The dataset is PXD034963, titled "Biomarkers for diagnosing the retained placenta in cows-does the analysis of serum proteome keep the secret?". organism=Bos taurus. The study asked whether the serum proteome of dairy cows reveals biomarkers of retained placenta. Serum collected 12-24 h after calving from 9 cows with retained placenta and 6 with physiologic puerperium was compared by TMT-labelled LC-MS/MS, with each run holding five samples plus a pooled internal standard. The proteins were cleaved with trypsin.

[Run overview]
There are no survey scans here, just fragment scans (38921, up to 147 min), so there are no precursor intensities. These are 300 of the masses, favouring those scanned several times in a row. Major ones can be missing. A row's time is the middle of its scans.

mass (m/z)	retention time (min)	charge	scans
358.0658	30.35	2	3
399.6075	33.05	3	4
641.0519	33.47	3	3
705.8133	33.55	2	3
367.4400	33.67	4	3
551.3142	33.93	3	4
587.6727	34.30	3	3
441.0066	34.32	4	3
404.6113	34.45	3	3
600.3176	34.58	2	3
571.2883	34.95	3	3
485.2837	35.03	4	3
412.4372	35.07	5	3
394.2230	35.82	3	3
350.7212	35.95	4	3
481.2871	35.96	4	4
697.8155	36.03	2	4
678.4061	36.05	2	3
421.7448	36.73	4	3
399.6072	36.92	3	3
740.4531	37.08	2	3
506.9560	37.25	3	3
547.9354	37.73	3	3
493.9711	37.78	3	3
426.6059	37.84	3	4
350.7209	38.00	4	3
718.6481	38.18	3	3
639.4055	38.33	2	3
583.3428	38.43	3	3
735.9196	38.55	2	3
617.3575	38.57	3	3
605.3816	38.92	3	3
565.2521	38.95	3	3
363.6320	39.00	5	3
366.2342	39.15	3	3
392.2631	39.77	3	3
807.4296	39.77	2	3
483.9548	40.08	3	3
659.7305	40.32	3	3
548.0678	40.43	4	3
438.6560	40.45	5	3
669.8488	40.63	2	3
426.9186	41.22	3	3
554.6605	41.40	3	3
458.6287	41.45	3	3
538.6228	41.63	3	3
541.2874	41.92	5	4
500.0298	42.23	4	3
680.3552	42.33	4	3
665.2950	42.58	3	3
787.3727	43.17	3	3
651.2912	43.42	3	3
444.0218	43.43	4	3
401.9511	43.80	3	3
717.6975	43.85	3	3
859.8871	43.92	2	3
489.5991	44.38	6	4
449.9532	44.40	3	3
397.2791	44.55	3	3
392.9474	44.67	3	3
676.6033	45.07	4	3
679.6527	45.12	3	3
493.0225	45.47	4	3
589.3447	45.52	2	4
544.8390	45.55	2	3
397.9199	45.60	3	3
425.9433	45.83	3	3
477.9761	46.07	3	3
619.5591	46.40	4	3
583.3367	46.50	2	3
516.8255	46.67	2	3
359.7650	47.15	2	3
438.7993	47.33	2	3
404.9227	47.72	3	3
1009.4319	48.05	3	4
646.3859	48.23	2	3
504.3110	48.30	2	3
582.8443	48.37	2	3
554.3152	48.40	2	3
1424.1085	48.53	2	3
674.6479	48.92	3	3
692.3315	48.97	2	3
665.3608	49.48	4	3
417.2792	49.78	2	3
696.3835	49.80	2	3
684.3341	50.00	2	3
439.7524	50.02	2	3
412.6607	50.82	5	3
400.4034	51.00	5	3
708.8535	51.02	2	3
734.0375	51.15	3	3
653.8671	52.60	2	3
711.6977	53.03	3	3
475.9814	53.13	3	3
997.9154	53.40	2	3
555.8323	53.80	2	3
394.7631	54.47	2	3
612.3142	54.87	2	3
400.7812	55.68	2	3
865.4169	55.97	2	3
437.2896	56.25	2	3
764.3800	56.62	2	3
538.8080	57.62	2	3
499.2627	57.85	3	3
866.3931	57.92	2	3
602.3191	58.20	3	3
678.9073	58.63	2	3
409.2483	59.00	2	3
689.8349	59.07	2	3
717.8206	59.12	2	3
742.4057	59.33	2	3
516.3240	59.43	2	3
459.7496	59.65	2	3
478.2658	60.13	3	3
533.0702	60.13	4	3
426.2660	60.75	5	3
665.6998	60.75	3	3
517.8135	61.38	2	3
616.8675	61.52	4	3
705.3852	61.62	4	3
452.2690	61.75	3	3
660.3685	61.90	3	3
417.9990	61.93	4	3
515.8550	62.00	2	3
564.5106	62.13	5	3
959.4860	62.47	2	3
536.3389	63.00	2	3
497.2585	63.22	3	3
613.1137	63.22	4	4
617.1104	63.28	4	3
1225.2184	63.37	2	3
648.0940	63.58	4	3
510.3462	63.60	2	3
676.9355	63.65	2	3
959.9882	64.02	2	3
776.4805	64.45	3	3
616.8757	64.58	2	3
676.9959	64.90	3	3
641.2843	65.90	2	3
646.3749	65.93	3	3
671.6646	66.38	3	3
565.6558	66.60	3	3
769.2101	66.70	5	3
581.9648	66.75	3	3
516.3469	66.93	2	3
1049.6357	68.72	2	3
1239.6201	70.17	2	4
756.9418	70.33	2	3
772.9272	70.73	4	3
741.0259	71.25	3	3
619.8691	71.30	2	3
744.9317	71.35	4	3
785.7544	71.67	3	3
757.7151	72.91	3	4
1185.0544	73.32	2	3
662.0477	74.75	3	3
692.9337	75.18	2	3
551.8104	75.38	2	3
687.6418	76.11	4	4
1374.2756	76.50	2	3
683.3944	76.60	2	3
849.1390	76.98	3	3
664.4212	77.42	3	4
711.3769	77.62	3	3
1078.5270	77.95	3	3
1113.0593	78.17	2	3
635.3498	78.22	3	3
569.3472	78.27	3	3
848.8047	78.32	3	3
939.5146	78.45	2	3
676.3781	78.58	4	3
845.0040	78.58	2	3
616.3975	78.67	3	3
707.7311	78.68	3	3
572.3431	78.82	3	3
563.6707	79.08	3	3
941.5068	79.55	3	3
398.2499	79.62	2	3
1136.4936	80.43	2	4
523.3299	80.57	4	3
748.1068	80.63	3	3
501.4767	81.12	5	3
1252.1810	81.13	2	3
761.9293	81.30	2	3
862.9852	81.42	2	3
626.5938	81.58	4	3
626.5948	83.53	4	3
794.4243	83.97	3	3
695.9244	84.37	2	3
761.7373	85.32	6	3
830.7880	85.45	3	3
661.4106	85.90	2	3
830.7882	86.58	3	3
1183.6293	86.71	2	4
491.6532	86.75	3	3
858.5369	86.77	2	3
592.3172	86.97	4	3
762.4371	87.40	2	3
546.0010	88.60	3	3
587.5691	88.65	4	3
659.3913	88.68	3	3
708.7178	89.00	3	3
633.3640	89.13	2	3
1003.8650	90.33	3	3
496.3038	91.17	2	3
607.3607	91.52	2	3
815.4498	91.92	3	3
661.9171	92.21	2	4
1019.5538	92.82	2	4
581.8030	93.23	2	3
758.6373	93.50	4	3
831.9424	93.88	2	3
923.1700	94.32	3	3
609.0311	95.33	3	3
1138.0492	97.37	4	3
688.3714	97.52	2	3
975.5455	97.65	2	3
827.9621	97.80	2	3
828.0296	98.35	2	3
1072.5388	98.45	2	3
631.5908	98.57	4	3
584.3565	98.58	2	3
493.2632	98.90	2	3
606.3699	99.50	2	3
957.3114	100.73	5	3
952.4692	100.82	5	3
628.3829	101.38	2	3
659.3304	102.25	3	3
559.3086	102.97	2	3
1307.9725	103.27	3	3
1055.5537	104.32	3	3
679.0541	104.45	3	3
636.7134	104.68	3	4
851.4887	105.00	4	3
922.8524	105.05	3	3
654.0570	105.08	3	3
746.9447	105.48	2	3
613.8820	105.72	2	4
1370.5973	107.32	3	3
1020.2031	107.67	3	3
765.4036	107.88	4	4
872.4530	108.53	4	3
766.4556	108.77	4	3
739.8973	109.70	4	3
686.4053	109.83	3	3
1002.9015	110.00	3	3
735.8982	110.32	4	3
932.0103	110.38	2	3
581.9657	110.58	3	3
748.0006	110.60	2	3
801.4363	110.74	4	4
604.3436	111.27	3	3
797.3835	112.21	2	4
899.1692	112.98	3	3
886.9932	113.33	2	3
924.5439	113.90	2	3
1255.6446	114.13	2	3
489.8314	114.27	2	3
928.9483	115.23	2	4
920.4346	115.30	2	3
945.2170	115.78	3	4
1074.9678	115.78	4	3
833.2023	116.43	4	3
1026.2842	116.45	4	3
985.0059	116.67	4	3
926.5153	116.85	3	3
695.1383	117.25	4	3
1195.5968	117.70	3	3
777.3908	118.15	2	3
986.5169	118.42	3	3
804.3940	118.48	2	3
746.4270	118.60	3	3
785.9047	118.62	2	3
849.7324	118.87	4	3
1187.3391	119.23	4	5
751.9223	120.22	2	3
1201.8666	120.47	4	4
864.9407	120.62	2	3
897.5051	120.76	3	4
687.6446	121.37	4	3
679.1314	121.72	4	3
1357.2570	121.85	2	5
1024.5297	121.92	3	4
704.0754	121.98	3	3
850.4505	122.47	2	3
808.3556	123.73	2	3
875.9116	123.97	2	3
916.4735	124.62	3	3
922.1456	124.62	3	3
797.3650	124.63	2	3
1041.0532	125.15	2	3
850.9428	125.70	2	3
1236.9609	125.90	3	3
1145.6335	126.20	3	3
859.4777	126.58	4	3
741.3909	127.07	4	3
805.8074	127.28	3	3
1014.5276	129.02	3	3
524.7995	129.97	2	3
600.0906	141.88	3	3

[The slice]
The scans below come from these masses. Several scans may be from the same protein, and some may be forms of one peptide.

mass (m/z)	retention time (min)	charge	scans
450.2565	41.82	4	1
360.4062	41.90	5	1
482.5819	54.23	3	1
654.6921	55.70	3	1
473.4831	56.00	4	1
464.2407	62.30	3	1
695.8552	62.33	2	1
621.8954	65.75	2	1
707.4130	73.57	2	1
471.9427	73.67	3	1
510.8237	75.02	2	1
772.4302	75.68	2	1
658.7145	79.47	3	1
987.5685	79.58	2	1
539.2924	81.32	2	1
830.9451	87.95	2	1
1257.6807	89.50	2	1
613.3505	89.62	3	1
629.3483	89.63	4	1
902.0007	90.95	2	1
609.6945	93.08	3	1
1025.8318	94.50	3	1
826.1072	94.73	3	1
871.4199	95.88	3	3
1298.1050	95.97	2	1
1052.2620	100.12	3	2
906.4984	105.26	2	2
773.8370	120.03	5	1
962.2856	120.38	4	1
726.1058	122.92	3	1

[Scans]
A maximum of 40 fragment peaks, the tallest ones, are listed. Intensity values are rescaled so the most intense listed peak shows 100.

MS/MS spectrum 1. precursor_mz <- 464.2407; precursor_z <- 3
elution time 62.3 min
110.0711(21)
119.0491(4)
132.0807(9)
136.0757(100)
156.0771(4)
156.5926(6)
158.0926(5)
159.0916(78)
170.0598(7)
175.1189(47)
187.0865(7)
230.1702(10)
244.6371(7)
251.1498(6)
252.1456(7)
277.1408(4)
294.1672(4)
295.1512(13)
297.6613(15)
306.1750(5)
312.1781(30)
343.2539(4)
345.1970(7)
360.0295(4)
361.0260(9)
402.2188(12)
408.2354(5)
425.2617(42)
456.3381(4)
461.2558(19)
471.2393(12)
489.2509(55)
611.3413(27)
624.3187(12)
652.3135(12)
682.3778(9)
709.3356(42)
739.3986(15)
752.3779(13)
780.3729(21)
Rank 1: [TMT6plex]-DGSYGAWLHR
ID confidence: confident
Protein: Complement C4 (C4, P01030)
Peak identities:
136.0757  immonium Y
159.0916  immonium W
489.2509  b3
175.1189  y1
425.2617  y3
709.3356  b5
312.1781  y2
611.3413  y4
780.3729  b6
110.0711  immonium H
461.2558  a3
297.6613  y4-NH3 2+
739.3986  y6
295.1512  y2-NH3
752.3779  a6
652.3135  b4
402.2188  b2
471.2393  b3-H2O
624.3187  a4
230.1702  cleaved tag
682.3778  y5
345.1970  b1
156.5926  y2 2+
251.1498  int(LH)
158.0926  y1-NH3
408.2354  y3-NH3
306.1750  y4 2+
294.1672  y2-H2O

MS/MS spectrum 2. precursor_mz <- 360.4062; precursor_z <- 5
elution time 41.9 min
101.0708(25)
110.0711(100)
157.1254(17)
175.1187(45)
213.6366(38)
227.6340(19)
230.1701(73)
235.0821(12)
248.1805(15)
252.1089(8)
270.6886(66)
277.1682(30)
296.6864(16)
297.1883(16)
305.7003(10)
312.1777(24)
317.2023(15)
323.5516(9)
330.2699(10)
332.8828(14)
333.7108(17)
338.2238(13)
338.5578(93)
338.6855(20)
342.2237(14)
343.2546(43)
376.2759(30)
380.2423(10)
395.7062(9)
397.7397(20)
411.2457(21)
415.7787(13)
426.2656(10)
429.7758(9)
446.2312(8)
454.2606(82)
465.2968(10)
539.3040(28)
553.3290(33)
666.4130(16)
Rank 1: [TMT6plex]-SHVLQLTNHQVHR
ID confidence: confident
Protein: Complement C4 (C4, P01030)
Peak identities:
110.0711  immonium H
454.2606  b2
230.1701  cleaved tag
175.1187  y1
553.3290  b3
277.1682  b3 2+
539.3040  y4
101.0708  immonium Q
312.1777  y2
411.2457  y3
397.7397  b5 2+
338.6855  y5 2+
227.6340  b2 2+
333.7108  b4 2+
666.4130  b4
317.2023  b1
426.2656  a2
395.7062  y6 2+
252.1089  int(NH)
446.2312  y7 2+

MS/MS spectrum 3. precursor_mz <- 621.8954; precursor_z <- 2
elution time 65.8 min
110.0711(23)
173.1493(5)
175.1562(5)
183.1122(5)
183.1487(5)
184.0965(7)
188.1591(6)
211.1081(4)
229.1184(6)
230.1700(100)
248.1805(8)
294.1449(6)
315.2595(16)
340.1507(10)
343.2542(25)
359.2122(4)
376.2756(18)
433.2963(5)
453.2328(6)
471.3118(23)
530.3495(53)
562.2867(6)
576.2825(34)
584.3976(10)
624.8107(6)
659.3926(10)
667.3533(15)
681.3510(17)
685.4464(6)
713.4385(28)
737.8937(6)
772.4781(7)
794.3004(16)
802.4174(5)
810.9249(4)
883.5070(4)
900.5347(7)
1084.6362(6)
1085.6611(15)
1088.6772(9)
Rank 1: [TMT6plex]-LQLEPGK[TMT6plex]
ID confidence: confident
Protein: Complement C4 (C4, P01030)
Peak identities:
230.1700  cleaved tag
530.3495  y3
713.4385  b4
343.2542  b1
471.3118  b2
376.2756  y1
315.2595  a1
584.3976  b3
659.3926  y4
772.4781  y5
900.5347  y6
685.4464  a4
433.2963  y2
883.5070  y6-NH3

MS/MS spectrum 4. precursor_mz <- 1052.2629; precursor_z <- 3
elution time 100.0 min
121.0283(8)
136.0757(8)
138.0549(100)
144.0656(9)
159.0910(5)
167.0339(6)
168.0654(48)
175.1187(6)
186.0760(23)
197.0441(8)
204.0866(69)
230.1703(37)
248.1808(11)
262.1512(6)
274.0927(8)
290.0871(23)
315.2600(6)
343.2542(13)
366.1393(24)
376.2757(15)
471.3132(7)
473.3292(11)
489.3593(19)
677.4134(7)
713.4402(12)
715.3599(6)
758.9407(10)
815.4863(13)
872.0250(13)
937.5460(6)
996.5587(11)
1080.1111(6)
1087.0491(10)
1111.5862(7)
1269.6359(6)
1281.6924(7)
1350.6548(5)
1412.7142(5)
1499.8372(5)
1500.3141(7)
Relative to scan 3, the neutral mass is about 1911.99 Da heavier. The peaks in common include scan 3's b1, b2, b4 and y1.
Rank 1: [TMT6plex]-LQLEPGK[TMT6plex]EYLIMGLDGATYDLK[TMT6plex]
ID confidence: confident
Protein: Complement C4 (C4, P01030)
Peak identities:
230.1703  cleaved tag
489.3593  y2
376.2757  y1
343.2542  b1
815.4863  b10 2+
872.0250  b11 2+
713.4402  b4
996.5587  y7
758.9407  b9 2+
136.0757  immonium Y
471.3132  b2
1111.5862  y8
677.4134  b8 2+
1281.6924  y10
1080.1111  b15 2+
937.5460  b12 2+
315.2600  a1
1499.8372  b9-NH3

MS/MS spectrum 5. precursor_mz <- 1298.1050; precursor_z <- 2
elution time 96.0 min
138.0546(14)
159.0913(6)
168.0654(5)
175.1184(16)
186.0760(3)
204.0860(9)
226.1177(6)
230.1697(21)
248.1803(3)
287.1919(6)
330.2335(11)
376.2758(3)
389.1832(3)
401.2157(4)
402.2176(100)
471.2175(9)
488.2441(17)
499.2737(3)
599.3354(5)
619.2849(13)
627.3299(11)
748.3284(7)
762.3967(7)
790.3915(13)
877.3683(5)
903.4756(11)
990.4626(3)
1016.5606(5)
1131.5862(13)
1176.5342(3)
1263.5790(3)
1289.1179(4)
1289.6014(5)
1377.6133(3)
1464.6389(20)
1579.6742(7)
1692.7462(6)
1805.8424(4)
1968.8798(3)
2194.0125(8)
Rank 1: [TMT6plex]-GDPQYLLDSNSWIEEMPSER
ID confidence: fairly confident
Protein: Complement C4 (C4, P01030)
Peak identities:
402.2176  b2
230.1697  cleaved tag
1464.6389  y12
488.2441  y4
175.1184  y1
619.2849  y5
1131.5862  b8
790.3915  b5
627.3299  b4
903.4756  b6
471.2175  y4-NH3
2194.0125  y18
748.3284  y6
762.3967  a5
1579.6742  y13
287.1919  b1
1692.7462  y14
159.0913  immonium W
226.1177  int(PQ)
877.3683  y7
599.3354  a4
1016.5606  b7
1289.6014  precursor-NH3 2+
1289.1179  precursor-H2O 2+
1805.8424  y15
1176.5342  y9
1968.8798  y16
389.1832  int(PQY)
499.2737  b3
1263.5790  y10
990.4626  y8
1377.6133  y11

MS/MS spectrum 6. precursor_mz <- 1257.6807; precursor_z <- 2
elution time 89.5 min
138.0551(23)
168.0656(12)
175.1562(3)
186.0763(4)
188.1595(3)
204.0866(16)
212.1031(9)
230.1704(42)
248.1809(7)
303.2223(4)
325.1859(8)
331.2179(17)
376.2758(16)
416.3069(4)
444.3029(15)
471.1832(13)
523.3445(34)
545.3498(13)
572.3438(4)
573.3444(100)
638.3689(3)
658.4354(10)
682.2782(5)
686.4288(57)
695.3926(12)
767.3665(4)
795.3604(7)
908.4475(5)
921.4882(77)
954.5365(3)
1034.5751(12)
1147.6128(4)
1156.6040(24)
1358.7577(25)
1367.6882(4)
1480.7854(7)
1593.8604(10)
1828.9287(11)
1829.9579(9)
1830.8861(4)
Rank 1: [TMT6plex]-TLEIPGNSDPNIIPEGDFK[TMT6plex]
ID confidence: confident
Protein: Complement C4 (C4, P01030)
Peak identities:
573.3444  b3
921.4882  y6
686.4288  b4
230.1704  cleaved tag
523.3445  y2
1358.7577  y10
1156.6040  b9
331.2179  b1
376.2758  y1
444.3029  b2
471.1832  int(PGNSD)
545.3498  a3
695.3926  y4
1034.5751  y7
1828.9287  y15
658.4354  a4
1593.8604  b13
212.1031  int(PN)
325.1859  int(PNI)
1480.7854  b12
303.2223  a1
416.3069  a2
638.3689  y3

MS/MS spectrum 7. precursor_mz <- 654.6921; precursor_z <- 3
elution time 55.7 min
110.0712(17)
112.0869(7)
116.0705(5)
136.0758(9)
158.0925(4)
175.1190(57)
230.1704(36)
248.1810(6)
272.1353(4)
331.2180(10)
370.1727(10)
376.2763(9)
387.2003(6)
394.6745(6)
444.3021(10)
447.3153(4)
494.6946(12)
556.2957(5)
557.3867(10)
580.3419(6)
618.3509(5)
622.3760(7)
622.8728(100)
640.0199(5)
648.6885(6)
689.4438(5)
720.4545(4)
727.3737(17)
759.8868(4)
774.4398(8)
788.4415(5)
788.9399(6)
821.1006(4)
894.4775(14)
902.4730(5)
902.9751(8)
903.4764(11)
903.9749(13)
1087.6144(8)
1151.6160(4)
Rank 1: [TMT6plex]-TIIYGSTNRPSGVPDR
ID confidence: tentative
Peak identities:
175.1190  y1
230.1704  cleaved tag
727.3737  y7
894.4775  b15 2+
370.1727  y3-NH3
557.3867  b3
331.2180  b1
444.3021  b2
136.0758  immonium Y
112.0869  immonium R-NH3
648.6885  precursor-H2O 3+
788.9399  b13 2+ M+1
387.2003  y3
618.3509  b9 2+
788.4415  b13 2+
158.0925  y1-NH3
720.4545  b4
759.8868  y14 2+
272.1353  y2-H2O

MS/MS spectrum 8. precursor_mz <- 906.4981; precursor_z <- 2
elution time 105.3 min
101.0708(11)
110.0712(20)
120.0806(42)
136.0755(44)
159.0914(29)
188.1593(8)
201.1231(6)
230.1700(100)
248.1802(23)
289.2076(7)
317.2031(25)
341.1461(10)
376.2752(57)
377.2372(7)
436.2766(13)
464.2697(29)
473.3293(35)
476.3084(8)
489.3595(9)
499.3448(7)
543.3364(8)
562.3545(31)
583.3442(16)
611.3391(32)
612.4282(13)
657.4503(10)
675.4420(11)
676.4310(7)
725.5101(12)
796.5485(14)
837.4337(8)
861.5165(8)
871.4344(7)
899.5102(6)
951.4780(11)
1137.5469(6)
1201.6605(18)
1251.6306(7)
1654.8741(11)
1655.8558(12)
Rank 1: [TMT6plex]-SFFPENWLWK[TMT6plex]
ID confidence: confident
Protein: Complement C4 (C4, P01030)
Peak identities:
230.1700  cleaved tag
376.2752  y1
120.0806  immonium F
611.3391  b3
562.3545  y2
464.2697  b2
159.0914  immonium W
317.2031  b1
1201.6605  y7
583.3442  a3
436.2766  a2
951.4780  b6
675.4420  y3
341.1461  int(PEN)
861.5165  y4
837.4337  b5
289.2076  a1
1137.5469  b7

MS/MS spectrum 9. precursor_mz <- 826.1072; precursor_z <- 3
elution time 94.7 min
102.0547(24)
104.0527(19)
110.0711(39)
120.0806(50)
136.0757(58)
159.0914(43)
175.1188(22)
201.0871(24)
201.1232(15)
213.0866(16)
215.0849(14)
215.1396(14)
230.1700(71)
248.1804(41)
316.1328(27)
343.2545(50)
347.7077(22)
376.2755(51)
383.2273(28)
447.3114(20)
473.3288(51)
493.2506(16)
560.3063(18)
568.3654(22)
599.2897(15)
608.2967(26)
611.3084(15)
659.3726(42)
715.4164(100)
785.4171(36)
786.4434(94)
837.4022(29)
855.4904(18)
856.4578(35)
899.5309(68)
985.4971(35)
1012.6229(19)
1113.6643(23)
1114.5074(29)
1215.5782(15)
Rank 1: [TMT6plex]-LPQGC[Carbamidomethyl]AEQTM[Oxidation]TLLAPTLAASR via the M+2 peak
ID confidence: fairly confident
Competing matches: [TMT6plex]-LPQGC[Carbamidomethyl]AEQ[Deamidated]TM[Oxidation]TLLAPTLAASR via the M+1 peak (doubtful)
Protein: Complement C4 (C4, P01030)
Peak identities for the leading candidate:
715.4164  y7
786.4434  y8
230.1700  cleaved tag
899.5309  y9
343.2545  b1
785.4171  b5
985.4971  b7
856.4578  b6
383.2273  int(LAPT)
102.0547  immonium E
1113.6643  y11
568.3654  b3
175.1188  y1
1012.6229  y10
104.0527  immonium M

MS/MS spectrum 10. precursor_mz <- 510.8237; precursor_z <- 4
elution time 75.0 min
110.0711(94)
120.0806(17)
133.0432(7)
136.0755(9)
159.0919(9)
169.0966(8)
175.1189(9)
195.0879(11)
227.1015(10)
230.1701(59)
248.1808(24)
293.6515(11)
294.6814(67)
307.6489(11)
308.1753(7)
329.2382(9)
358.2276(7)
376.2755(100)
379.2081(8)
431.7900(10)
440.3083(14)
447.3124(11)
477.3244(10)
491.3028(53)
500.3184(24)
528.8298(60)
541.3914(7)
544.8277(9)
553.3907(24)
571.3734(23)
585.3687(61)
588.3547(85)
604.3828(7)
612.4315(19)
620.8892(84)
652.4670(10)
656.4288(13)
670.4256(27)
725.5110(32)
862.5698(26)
Rank 1: [TMT6plex]-VVIALHHGLAVLPDK[TMT6plex]
ID confidence: confident
Protein: Complement C4 (C4, P01030)
Peak identities:
376.2755  y1
110.0711  immonium H
588.3547  y3
620.8892  b10 2+
294.6814  y3 2+
585.3687  b9 2+
528.8298  b8 2+
230.1701  cleaved tag
491.3028  y2
725.5110  b5
670.4256  b11 2+
862.5698  b6
500.3184  b7 2+
612.4315  b4
195.0879  int(HG)
431.7900  b6 2+
329.2382  b1
379.2081  int(HGLA)
541.3914  b3

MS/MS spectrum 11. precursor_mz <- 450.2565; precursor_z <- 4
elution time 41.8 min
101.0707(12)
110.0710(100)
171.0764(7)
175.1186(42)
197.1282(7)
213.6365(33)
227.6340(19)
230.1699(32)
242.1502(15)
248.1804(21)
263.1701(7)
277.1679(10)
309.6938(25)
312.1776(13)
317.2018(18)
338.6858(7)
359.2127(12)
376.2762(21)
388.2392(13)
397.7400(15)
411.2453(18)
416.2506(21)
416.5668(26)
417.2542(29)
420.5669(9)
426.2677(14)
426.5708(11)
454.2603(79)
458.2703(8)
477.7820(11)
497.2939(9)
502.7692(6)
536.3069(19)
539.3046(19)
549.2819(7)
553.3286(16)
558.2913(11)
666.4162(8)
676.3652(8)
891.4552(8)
Same neutral mass as scan 2, in a different charge state and at about the same time. The peaks in common include scan 2's b3 2+, b4, b5 2+, y1, y2, y3, y4 and y5 2+.
Rank 1: [TMT6plex]-SHVLQLTNHQVHR
ID confidence: confident
Protein: Complement C4 (C4, P01030)
Peak identities:
110.0710  immonium H
454.2603  b2
175.1186  y1
230.1699  cleaved tag
227.6340  b2 2+
539.3046  y4
411.2453  y3
317.2018  b1
553.3286  b3
397.7400  b5 2+
242.1502  int(LQ)
426.2677  a2
312.1776  y2
101.0707  immonium Q
558.2913  y9-NH3 2+
277.1679  b3 2+
891.4552  y7
666.4162  b4
676.3652  y5
338.6858  y5 2+
502.7692  y8 2+

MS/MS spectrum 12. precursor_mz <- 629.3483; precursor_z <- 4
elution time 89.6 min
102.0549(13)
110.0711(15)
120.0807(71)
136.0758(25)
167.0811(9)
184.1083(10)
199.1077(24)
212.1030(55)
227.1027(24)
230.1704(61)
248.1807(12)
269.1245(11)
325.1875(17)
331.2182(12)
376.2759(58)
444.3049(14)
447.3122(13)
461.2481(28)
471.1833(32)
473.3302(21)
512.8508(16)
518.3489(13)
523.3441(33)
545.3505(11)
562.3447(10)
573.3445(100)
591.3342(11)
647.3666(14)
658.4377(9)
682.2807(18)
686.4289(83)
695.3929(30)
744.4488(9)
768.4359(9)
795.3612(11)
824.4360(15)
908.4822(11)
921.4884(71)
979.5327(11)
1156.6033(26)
The same neutral mass as scan 6, at another charge and at about the same time. The peaks in common include that scan's b2, b3, b4, b9, y1, y2, y4 and y6.
Rank 1: [TMT6plex]-TLEIPGNSDPNIIPEGDFK[TMT6plex]
ID confidence: fairly confident
Protein: Complement C4 (C4, P01030)
Peak identities:
573.3445  b3
686.4289  b4
921.4884  y6
120.0807  immonium F
230.1704  cleaved tag
376.2759  y1
212.1030  int(PN)
523.3441  y2
471.1833  int(PGNSD)
695.3929  y4
461.2481  y6 2+
1156.6033  b9
227.1027  int(PE)
199.1077  int(PE-CO)
325.1875  int(PNI)
824.4360  y5
444.3049  b2
102.0549  immonium E
331.2182  b1
269.1245  int(PGN)
545.3505  a3
184.1083  int(PN-CO)
658.4377  a4

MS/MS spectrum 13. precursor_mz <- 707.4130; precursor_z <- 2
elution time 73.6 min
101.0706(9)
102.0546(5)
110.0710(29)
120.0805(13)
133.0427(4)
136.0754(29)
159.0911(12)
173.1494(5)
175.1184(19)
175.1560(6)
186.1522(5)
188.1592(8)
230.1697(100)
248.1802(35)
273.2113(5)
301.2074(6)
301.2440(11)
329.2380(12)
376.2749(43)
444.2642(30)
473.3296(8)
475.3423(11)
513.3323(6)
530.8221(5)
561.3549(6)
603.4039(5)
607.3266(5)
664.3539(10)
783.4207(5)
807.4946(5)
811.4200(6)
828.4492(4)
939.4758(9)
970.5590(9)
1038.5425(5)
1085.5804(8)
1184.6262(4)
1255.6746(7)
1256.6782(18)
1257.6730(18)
Rank 1: [TMT6plex]-VDYGFQVK[TMT6plex]
ID confidence: confident
Protein: Complement C4 (C4, P01030)
Peak identities:
230.1697  cleaved tag
376.2749  y1
444.2642  b2
136.0754  immonium Y
120.0805  immonium F
329.2380  b1
475.3423  y2
301.2440  a1
664.3539  b4
101.0706  immonium Q
970.5590  y6
939.4758  b6
1085.5804  y7
811.4200  b5
807.4946  y5
1038.5425  b7
607.3266  b3
783.4207  a5
603.4039  y3

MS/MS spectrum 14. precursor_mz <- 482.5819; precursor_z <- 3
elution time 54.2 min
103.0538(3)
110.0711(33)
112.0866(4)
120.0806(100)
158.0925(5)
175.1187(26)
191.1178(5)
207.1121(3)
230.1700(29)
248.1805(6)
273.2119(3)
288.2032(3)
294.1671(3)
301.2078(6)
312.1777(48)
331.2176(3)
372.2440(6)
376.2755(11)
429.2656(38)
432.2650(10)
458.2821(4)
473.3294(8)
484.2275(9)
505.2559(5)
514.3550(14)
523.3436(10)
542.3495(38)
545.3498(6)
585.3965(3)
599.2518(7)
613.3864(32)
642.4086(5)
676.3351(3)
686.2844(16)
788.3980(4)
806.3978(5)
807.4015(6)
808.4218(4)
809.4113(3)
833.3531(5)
Rank 1: [TMT6plex]-AAGLAFSDGDHR
ID confidence: confident
Protein: Complement C4 (C4, P01030)
Peak identities:
120.0806  immonium F
312.1777  y2
429.2656  b3
542.3495  b4
110.0711  immonium H
613.3864  b5
230.1700  cleaved tag
175.1187  y1
686.2844  y6
514.3550  a4
484.2275  y4
599.2518  y5
301.2078  b1
372.2440  b2
833.3531  y7
158.0925  y1-NH3
112.0866  immonium R-NH3
294.1671  y2-H2O
273.2119  a1

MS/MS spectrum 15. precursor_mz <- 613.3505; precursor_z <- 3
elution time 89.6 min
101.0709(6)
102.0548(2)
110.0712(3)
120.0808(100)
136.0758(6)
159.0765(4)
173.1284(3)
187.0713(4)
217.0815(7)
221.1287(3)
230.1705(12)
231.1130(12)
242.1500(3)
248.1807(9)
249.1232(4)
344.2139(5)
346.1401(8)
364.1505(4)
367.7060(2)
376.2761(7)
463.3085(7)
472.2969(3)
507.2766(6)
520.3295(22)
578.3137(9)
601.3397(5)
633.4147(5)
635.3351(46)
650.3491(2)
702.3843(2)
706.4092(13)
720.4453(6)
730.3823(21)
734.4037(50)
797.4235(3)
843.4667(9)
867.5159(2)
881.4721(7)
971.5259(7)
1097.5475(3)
Rank 1: [TMT6plex]-LEEELQFSLGSK[TMT6plex]
ID confidence: confident
Protein: Complement C4 (C4, P01030)
Peak identities:
120.0808  immonium F
520.3295  y3
730.3823  b4
230.1705  cleaved tag
843.4667  b5
971.5259  b6
376.2761  y1
463.3085  y2
720.4453  y5
101.0709  immonium Q
633.4147  y4
601.3397  b3
242.1500  int(LQ)
472.2969  b2
102.0548  immonium E
867.5159  y6
702.3843  a4

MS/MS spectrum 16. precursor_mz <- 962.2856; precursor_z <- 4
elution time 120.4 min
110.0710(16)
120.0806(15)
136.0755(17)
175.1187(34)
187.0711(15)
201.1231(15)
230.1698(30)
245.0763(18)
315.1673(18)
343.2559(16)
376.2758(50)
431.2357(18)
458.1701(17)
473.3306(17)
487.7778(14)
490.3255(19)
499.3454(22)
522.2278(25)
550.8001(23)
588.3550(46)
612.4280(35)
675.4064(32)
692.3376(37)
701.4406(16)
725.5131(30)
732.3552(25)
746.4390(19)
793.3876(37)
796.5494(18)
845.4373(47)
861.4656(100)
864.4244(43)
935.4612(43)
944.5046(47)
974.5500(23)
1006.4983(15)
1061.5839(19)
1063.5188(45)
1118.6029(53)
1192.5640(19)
Rank 1: [TMT6plex]-EMQGGLVGSDETVALTAFVVIALHHGLAVLPDK[TMT6plex]
ID confidence: tentative
Protein: Complement C4 (C4, P01030), if the peptide is right
Peak identities:
376.2758  y1
845.4373  b6
944.5046  b7
588.3550  y3
230.1698  cleaved tag
732.3552  b5
701.4406  y4
110.0710  immonium H
120.0806  immonium F

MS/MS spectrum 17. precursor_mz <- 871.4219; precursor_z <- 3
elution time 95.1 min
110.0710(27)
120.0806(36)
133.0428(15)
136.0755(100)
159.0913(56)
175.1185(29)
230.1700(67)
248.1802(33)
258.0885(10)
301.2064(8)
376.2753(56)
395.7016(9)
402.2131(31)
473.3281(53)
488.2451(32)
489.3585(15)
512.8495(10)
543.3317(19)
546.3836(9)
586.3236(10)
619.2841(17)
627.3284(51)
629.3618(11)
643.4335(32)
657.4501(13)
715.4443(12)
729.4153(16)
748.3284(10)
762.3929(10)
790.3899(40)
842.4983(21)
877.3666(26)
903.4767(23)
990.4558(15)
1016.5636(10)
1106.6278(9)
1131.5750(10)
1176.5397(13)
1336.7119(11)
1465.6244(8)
Rank 1: [TMT6plex]-GDPQYLLDSNSW[Oxidation]IEEMPSER via the M+1 peak
ID confidence: leaning
Protein: Complement C4 (C4, P01030), if the peptide is right
Peak identities:
136.0755  immonium Y
230.1700  cleaved tag
159.0913  immonium W
627.3284  b4
790.3899  b5
488.2451  y4
402.2131  b2
175.1185  y1
877.3666  y7
903.4767  b6
619.2841  y5
990.4558  y8
1131.5750  b8
1016.5636  b7
762.3929  a5
748.3284  y6

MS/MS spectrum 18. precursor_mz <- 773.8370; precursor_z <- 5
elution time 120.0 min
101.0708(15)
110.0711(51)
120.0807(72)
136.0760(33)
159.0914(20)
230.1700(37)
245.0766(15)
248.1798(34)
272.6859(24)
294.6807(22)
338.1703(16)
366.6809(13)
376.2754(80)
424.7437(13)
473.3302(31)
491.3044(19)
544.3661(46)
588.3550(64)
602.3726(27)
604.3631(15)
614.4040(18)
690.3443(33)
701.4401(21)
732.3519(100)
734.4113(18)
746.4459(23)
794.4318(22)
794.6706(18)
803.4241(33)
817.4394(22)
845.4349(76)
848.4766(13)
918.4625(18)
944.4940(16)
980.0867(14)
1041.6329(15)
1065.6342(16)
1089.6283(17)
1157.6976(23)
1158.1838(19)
Rank 1: [TMT6plex]-EMQGGLVGSDETVALTAFVVIALH[Oxidation]HGLAVLPDK[TMT6plex] via the M+3 peak
ID confidence: tentative
Competing matches: [TMT6plex]-EMQGGLVGSDETVALTAFVVIALHH[Oxidation]GLAVLPDK[TMT6plex] via the M+3 peak (tentative)
Protein: Complement C4 (C4, P01030)
Peak identities for the leading candidate:
732.3519  b5
376.2754  y1
845.4349  b6
120.0807  immonium F
588.3550  y3
110.0711  immonium H
230.1700  cleaved tag
817.4394  a6
294.6807  y3 2+
701.4401  y4
491.3044  y2
944.4940  b7
101.0708  immonium Q
245.0766  int(DE)
1041.6329  y8

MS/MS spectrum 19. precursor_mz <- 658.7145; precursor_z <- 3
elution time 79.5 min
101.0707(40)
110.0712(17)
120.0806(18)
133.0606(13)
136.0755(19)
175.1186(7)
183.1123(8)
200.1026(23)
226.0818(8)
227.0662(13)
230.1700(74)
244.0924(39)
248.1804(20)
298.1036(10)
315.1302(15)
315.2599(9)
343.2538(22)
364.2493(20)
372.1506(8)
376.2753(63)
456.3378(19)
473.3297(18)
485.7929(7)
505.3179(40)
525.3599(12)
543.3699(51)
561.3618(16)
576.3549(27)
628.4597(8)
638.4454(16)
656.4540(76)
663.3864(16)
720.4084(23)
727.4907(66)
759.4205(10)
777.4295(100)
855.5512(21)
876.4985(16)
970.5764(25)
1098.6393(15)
Rank 1: [TMT6plex]-ILSLAQDQVGGSAEK[TMT6plex]
ID confidence: confident
Protein: Complement C4 (C4, P01030)
Peak identities:
777.4295  y6
656.4540  b4
230.1700  cleaved tag
727.4907  b5
376.2753  y1
543.3699  b3
101.0707  immonium Q
505.3179  y2
244.0924  int(QD)
576.3549  y3
970.5764  b7
720.4084  y5
200.1026  int(AQ)
343.2538  b1
855.5512  b6
456.3378  b2
663.3864  y4
876.4985  y7
638.4454  b4-H2O
1098.6393  b8
315.1302  int(AQD)
525.3599  b3-H2O
759.4205  y6-H2O
315.2599  a1
628.4597  a4
372.1506  int(QDQ)

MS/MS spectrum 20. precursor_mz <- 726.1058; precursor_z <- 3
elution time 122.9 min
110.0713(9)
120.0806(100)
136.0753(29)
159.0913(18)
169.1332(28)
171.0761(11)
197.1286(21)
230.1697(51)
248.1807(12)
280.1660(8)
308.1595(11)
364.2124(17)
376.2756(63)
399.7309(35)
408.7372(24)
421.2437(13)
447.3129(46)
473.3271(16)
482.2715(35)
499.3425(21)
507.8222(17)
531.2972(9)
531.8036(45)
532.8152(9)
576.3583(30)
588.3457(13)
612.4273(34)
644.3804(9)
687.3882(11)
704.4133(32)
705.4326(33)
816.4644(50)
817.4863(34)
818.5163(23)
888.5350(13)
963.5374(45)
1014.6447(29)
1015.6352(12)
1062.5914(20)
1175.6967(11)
Rank 1: [TMT6plex]-DVSLTAFVLIALQEAK[TMT6plex]
ID confidence: leaning
Peak identities:
120.0806  immonium F
376.2756  y1
230.1697  cleaved tag
816.4644  b6
447.3129  y2
963.5374  b7
704.4133  y4
576.3583  y3
1062.5914  b8
888.5350  y6
687.3882  y4-NH3
1175.6967  b9
644.3804  b4
531.2972  b3
280.1660  y3-NH3 2+

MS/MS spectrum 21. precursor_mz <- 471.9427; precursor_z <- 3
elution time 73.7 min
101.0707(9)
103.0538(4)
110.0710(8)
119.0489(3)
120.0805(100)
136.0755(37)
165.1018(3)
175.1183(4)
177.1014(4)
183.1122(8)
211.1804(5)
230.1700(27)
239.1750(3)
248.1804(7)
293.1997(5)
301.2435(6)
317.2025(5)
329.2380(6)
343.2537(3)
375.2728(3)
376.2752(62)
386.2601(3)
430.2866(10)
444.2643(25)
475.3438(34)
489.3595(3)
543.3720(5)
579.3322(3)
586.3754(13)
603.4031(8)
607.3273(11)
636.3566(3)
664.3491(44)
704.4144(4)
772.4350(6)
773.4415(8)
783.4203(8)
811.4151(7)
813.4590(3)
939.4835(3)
Same neutral mass as scan 13, at another charge and at about the same time. The peaks in common include scan 13's b2, b3, b4, b5, b6, y1, y2 and y3.
Rank 1: [TMT6plex]-VDYGFQVK[TMT6plex]
ID confidence: confident
Protein: Complement C4 (C4, P01030)
Peak identities:
120.0805  immonium F
376.2752  y1
664.3491  b4
136.0755  immonium Y
475.3438  y2
230.1700  cleaved tag
444.2643  b2
586.3754  y3-NH3
607.3273  b3
101.0707  immonium Q
783.4203  a5
603.4031  y3
811.4151  b5
329.2380  b1
301.2435  a1
939.4835  b6
579.3322  a3
636.3566  a4

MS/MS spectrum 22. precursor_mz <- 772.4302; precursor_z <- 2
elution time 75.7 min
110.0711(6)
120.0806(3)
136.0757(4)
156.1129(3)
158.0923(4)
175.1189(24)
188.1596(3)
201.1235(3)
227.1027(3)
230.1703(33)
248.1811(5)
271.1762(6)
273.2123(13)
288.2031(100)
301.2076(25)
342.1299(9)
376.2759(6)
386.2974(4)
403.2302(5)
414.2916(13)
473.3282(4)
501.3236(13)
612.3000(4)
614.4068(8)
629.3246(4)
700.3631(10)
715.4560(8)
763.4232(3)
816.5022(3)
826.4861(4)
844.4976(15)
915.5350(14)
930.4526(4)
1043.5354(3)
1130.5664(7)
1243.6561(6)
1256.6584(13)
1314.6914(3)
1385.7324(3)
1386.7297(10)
Rank 1: [TMT6plex]-ALSLTEAPEDLR
ID confidence: confident
Protein: Complement C4 (C4, P01030)
Peak identities:
288.2031  y2
230.1703  cleaved tag
301.2076  b1
175.1189  y1
844.4976  b6
915.5350  b7
1256.6584  b10
273.2123  a1
414.2916  b2
501.3236  b3
700.3631  y6
342.1299  int(PED)
614.4068  b4
715.4560  b5
1130.5664  y10
1243.6561  y11
271.1762  y2-NH3
403.2302  y3
930.4526  y8
158.0923  y1-NH3
612.3000  y5-NH3
386.2974  a2
473.3282  a3
629.3246  y5
826.4861  b6-H2O
763.4232  precursor-H2O 2+
227.1027  int(PE)
1043.5354  y9
201.1235  int(LS)
816.5022  a6

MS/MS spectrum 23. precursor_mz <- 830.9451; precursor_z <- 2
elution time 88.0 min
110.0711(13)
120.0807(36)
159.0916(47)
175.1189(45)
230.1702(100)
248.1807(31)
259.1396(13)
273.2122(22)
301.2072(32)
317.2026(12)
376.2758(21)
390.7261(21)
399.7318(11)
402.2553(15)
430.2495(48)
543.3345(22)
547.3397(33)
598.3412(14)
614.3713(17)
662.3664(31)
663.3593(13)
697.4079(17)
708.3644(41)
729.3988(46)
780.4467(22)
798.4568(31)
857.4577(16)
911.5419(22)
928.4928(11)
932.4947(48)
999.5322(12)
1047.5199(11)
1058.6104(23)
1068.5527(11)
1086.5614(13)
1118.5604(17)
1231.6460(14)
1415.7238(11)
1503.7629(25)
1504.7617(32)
Rank 1: [TMT6plex]-AELADQAASWLTR
ID confidence: confident
Protein: Complement C4 (C4, P01030)
Peak identities:
230.1702  cleaved tag
932.4947  y8
430.2495  b2
159.0916  immonium W
729.3988  b5
175.1189  y1
301.2072  b1
662.3664  y5
543.3345  b3
273.2122  a1
614.3713  b4
1118.5604  y10
857.4577  b6
402.2553  a2
1231.6460  y11
259.1396  y2-NH3
1086.5614  b9
999.5322  b8
928.4928  b7
1047.5199  y9
1068.5527  b9-H2O

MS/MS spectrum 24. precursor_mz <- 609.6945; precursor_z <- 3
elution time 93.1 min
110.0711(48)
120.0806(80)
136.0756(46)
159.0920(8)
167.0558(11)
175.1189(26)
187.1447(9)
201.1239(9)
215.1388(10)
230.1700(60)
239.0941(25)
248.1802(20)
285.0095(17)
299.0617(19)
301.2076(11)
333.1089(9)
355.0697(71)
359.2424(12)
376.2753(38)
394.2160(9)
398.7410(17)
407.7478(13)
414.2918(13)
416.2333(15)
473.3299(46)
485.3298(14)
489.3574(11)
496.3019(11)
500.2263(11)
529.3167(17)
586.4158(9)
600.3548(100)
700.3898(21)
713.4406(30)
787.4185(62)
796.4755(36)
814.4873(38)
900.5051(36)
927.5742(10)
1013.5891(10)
Rank 1: [TMT6plex]-AIADITLLSGFHALR
ID confidence: confident
Protein: Complement C4 (C4, P01030)
Peak identities:
600.3548  b4
120.0806  immonium F
787.4185  y7
230.1700  cleaved tag
110.0711  immonium H
814.4873  b6
796.4755  b6-H2O
900.5051  y8
713.4406  b5
175.1189  y1
700.3898  y6
485.3298  b3
414.2918  b2
359.2424  y3
301.2076  b1
496.3019  y4
215.1388  int(IT)
1013.5891  y9
927.5742  b7
394.2160  y7 2+
187.1447  int(IT-CO)
201.1239  int(LS)

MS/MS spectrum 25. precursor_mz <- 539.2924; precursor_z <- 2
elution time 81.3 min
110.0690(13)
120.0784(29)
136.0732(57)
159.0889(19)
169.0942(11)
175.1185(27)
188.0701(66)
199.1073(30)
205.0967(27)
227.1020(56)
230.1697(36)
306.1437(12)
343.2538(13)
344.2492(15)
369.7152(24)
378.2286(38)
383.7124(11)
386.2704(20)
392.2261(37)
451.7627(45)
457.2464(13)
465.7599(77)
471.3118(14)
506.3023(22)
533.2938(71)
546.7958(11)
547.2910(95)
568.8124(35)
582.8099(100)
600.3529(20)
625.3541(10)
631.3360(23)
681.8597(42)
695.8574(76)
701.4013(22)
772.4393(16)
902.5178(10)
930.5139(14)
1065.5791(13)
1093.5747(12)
Rank 1: [TMT6plex]-LQETATW
ID confidence: leaning
Protein: Complement C4 (C4, P01030), if the peptide is right
Peak identities:
230.1697  cleaved tag
205.0967  y1
701.4013  b4
600.3529  b3
159.0889  immonium W
772.4393  b5
471.3118  b2
343.2538  b1
306.1437  y2

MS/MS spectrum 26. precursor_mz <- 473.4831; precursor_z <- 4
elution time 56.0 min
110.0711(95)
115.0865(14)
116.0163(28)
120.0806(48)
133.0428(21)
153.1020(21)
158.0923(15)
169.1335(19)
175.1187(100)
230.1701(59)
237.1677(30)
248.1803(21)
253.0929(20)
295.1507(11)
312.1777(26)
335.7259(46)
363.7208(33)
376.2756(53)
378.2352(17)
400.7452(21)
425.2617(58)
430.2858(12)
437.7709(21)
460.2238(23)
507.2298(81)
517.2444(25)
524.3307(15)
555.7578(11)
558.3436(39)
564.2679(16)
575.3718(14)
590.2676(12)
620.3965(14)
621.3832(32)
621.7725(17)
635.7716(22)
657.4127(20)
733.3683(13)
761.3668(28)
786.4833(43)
Rank 1: [TMT6plex]-DDGPFHDPC[Carbamidomethyl]PVIHR
ID confidence: confident
Protein: Complement C4 (C4, P01030)
Peak identities:
175.1187  y1
110.0711  immonium H
507.2298  b7 2+
230.1701  cleaved tag
425.2617  y3
120.0806  immonium F
621.3832  y5
761.3668  b5
312.1777  y2
517.2444  b3
460.2238  b2
635.7716  b9 2+
133.0428  immonium C(cam)
253.0929  int(HD)
524.3307  y4
158.0923  y1-NH3
733.3683  a5
295.1507  y2-NH3
555.7578  b8 2+

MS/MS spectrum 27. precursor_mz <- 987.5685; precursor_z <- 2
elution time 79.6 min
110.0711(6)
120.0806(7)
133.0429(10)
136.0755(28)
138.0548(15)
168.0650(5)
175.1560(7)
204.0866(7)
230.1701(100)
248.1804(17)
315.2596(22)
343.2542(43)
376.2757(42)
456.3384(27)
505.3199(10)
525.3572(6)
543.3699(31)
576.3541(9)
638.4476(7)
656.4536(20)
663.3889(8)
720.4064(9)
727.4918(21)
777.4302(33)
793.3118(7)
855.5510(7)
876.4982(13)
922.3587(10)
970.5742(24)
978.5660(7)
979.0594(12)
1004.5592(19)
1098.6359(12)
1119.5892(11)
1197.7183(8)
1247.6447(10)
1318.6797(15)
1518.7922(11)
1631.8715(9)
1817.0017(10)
Same neutral mass as scan 19, in a different charge state and at about the same time. The peaks in common include scan 19's b8, y1, y2, y3, y4, y5, y6 and y7.
Rank 1: [TMT6plex]-ILSLAQDQVGGSAEK[TMT6plex]
ID confidence: confident
Protein: Complement C4 (C4, P01030)
Peak identities:
230.1701  cleaved tag
343.2542  b1
376.2757  y1
777.4302  y6
543.3699  b3
456.3384  b2
970.5742  b7
315.2596  a1
727.4918  b5
656.4536  b4
1004.5592  y8
1318.6797  y11
876.4982  y7
979.0594  precursor-NH3 2+
1098.6359  b8
1518.7922  y13
1119.5892  y9
505.3199  y2
1247.6447  y10
720.4064  y5
1631.8715  y14
576.3541  y3
663.3889  y4
855.5510  b6
638.4476  b4-H2O
978.5660  precursor-H2O 2+
525.3572  b3-H2O

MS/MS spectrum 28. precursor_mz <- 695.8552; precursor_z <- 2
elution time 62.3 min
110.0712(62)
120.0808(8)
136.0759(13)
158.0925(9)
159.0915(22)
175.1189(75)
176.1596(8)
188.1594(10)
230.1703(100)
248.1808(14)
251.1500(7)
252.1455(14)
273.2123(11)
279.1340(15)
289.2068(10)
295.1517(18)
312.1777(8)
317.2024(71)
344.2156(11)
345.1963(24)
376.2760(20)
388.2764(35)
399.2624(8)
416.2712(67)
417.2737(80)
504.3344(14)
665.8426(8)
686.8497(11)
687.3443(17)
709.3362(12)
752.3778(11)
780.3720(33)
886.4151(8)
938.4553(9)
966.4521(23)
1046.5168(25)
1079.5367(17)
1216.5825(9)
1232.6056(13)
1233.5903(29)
The same neutral mass as scan 1, at another charge and at about the same time. Shared peaks include that scan's b1, b5, b6, y1 and y2.
Rank 1: [TMT6plex]-DGSYGAWLHR
ID confidence: confident
Protein: Complement C4 (C4, P01030)
Peak identities:
230.1703  cleaved tag
175.1189  y1
317.2024  a1
110.0712  immonium H
780.3720  b6
1046.5168  y9
345.1963  b1
966.4521  b7
159.0915  immonium W
295.1517  y2-NH3
1079.5367  b8
687.3443  precursor-NH3 2+
136.0759  immonium Y
709.3362  b5
686.8497  precursor-H2O 2+
752.3778  a6
938.4553  a7
158.0925  y1-NH3
312.1777  y2
251.1500  int(LH)

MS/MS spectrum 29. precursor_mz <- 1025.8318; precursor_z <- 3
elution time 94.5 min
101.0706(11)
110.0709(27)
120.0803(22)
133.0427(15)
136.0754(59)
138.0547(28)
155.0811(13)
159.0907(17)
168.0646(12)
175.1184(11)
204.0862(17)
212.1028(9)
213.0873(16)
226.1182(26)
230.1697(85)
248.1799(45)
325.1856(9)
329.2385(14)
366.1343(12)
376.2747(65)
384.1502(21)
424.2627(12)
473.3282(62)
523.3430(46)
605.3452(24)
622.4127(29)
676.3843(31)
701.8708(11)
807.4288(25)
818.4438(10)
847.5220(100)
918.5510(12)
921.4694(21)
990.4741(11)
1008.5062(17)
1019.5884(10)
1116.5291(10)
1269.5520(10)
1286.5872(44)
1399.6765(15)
Rank 1: [TMT6plex]-VFEAMNSYDLGC[Carbamidomethyl]GPGGGDTAPQVFK[TMT6plex]
ID confidence: fairly confident
Protein: Complement C4 (C4, P01030)
Peak identities:
847.5220  y5
230.1697  cleaved tag
376.2747  y1
136.0754  immonium Y
523.3430  y2
1286.5872  b9
676.3843  b4
622.4127  y3
226.1182  int(PQ)
807.4288  b5
605.3452  b3
120.0803  immonium F
921.4694  b6
384.1502  int(PGGGD)
1008.5062  b7
1399.6765  b10
133.0427  immonium C(cam)
329.2385  b1
155.0811  int(GP)
918.5510  y6
424.2627  y5 2+
990.4741  b7-H2O
101.0706  immonium Q
701.8708  y12 2+
1269.5520  b9-NH3
212.1028  int(GPG)
325.1856  int(PQV)

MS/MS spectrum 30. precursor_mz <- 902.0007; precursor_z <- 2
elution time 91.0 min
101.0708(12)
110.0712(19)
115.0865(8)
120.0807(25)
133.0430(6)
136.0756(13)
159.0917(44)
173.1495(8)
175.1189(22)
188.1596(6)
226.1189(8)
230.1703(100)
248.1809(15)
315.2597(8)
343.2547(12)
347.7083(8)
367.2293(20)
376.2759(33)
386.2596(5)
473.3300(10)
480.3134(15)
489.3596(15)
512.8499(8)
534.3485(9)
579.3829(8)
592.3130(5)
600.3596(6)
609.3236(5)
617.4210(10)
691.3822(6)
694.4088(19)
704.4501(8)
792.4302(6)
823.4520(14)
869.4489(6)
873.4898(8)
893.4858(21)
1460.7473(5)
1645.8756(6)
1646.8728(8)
Rank 1: [TMT6plex]-LQETATWLLSQQR
ID confidence: fairly confident
Protein: Complement C4 (C4, P01030)
Peak identities:
230.1703  cleaved tag
159.0917  immonium W
175.1189  y1
893.4858  precursor-NH3 2+
343.2547  b1
101.0708  immonium Q
315.2597  a1
873.4898  b6
600.3596  b3
1460.7473  y12

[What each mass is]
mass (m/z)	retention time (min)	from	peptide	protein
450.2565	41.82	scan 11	[TMT6plex]-SHVLQLTNHQVHR	C4
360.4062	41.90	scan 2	[TMT6plex]-SHVLQLTNHQVHR	C4
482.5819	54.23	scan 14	[TMT6plex]-AAGLAFSDGDHR	C4
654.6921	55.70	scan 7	[TMT6plex]-TIIYGSTNRPSGVPDR (only a guess)	-
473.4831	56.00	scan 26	[TMT6plex]-DDGPFHDPC[Carbamidomethyl]PVIHR	C4
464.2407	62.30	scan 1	[TMT6plex]-DGSYGAWLHR	C4
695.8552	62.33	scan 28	[TMT6plex]-DGSYGAWLHR	C4
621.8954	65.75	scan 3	[TMT6plex]-LQLEPGK[TMT6plex]	C4
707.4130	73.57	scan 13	[TMT6plex]-VDYGFQVK[TMT6plex]	C4
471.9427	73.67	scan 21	[TMT6plex]-VDYGFQVK[TMT6plex]	C4
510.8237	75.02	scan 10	[TMT6plex]-VVIALHHGLAVLPDK[TMT6plex]	C4
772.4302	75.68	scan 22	[TMT6plex]-ALSLTEAPEDLR	C4
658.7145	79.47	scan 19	[TMT6plex]-ILSLAQDQVGGSAEK[TMT6plex]	C4
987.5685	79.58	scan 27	[TMT6plex]-ILSLAQDQVGGSAEK[TMT6plex]	C4
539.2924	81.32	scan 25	[TMT6plex]-LQETATW (uncertain)	C4, if the peptide is right
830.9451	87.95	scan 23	[TMT6plex]-AELADQAASWLTR	C4
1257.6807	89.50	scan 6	[TMT6plex]-TLEIPGNSDPNIIPEGDFK[TMT6plex]	C4
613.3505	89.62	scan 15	[TMT6plex]-LEEELQFSLGSK[TMT6plex]	C4
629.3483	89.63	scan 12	[TMT6plex]-TLEIPGNSDPNIIPEGDFK[TMT6plex]	C4
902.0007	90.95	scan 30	[TMT6plex]-LQETATWLLSQQR	C4
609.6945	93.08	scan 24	[TMT6plex]-AIADITLLSGFHALR	C4
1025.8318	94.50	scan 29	[TMT6plex]-VFEAMNSYDLGC[Carbamidomethyl]GPGGGDTAPQVFK[TMT6plex]	C4
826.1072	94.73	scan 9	[TMT6plex]-LPQGC[Carbamidomethyl]AEQTM[Oxidation]TLLAPTLAASR via the M+2 peak	C4
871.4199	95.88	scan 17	[TMT6plex]-GDPQYLLDSNSW[Oxidation]IEEMPSER via the M+1 peak (uncertain)	C4, if the peptide is right
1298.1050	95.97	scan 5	[TMT6plex]-GDPQYLLDSNSWIEEMPSER	C4
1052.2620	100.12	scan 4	[TMT6plex]-LQLEPGK[TMT6plex]EYLIMGLDGATYDLK[TMT6plex]	C4
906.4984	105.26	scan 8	[TMT6plex]-SFFPENWLWK[TMT6plex]	C4
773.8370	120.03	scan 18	[TMT6plex]-EMQGGLVGSDETVALTAFVVIALH[Oxidation]HGLAVLPDK[TMT6plex] via the M+3 peak (site uncertain)	C4
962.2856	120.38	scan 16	[TMT6plex]-EMQGGLVGSDETVALTAFVVIALHHGLAVLPDK[TMT6plex] (uncertain)	C4, if the peptide is right
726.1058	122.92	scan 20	[TMT6plex]-DVSLTAFVLIALQEAK[TMT6plex] (uncertain)	-

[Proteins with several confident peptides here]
- Scans 1, 2, 3, 4, 5, 6, 8, 9, 10, 11, 12, 13, 14, 15, 18, 19, 21, 22, 23, 24, 26, 27, 28, 29 and 30: 20 peptides of Complement C4 (C4, P01030). These scans cover residues 622-658, 774-783, 955-973, 1004-1024, 1061-1070, 1083-1157, 1196-1207, 1276-1288, 1338-1362, 1481-1495, 1620-1627 and 1672-1713 of its 1741 residues. Scans 16, 17 and 25 may belong here too.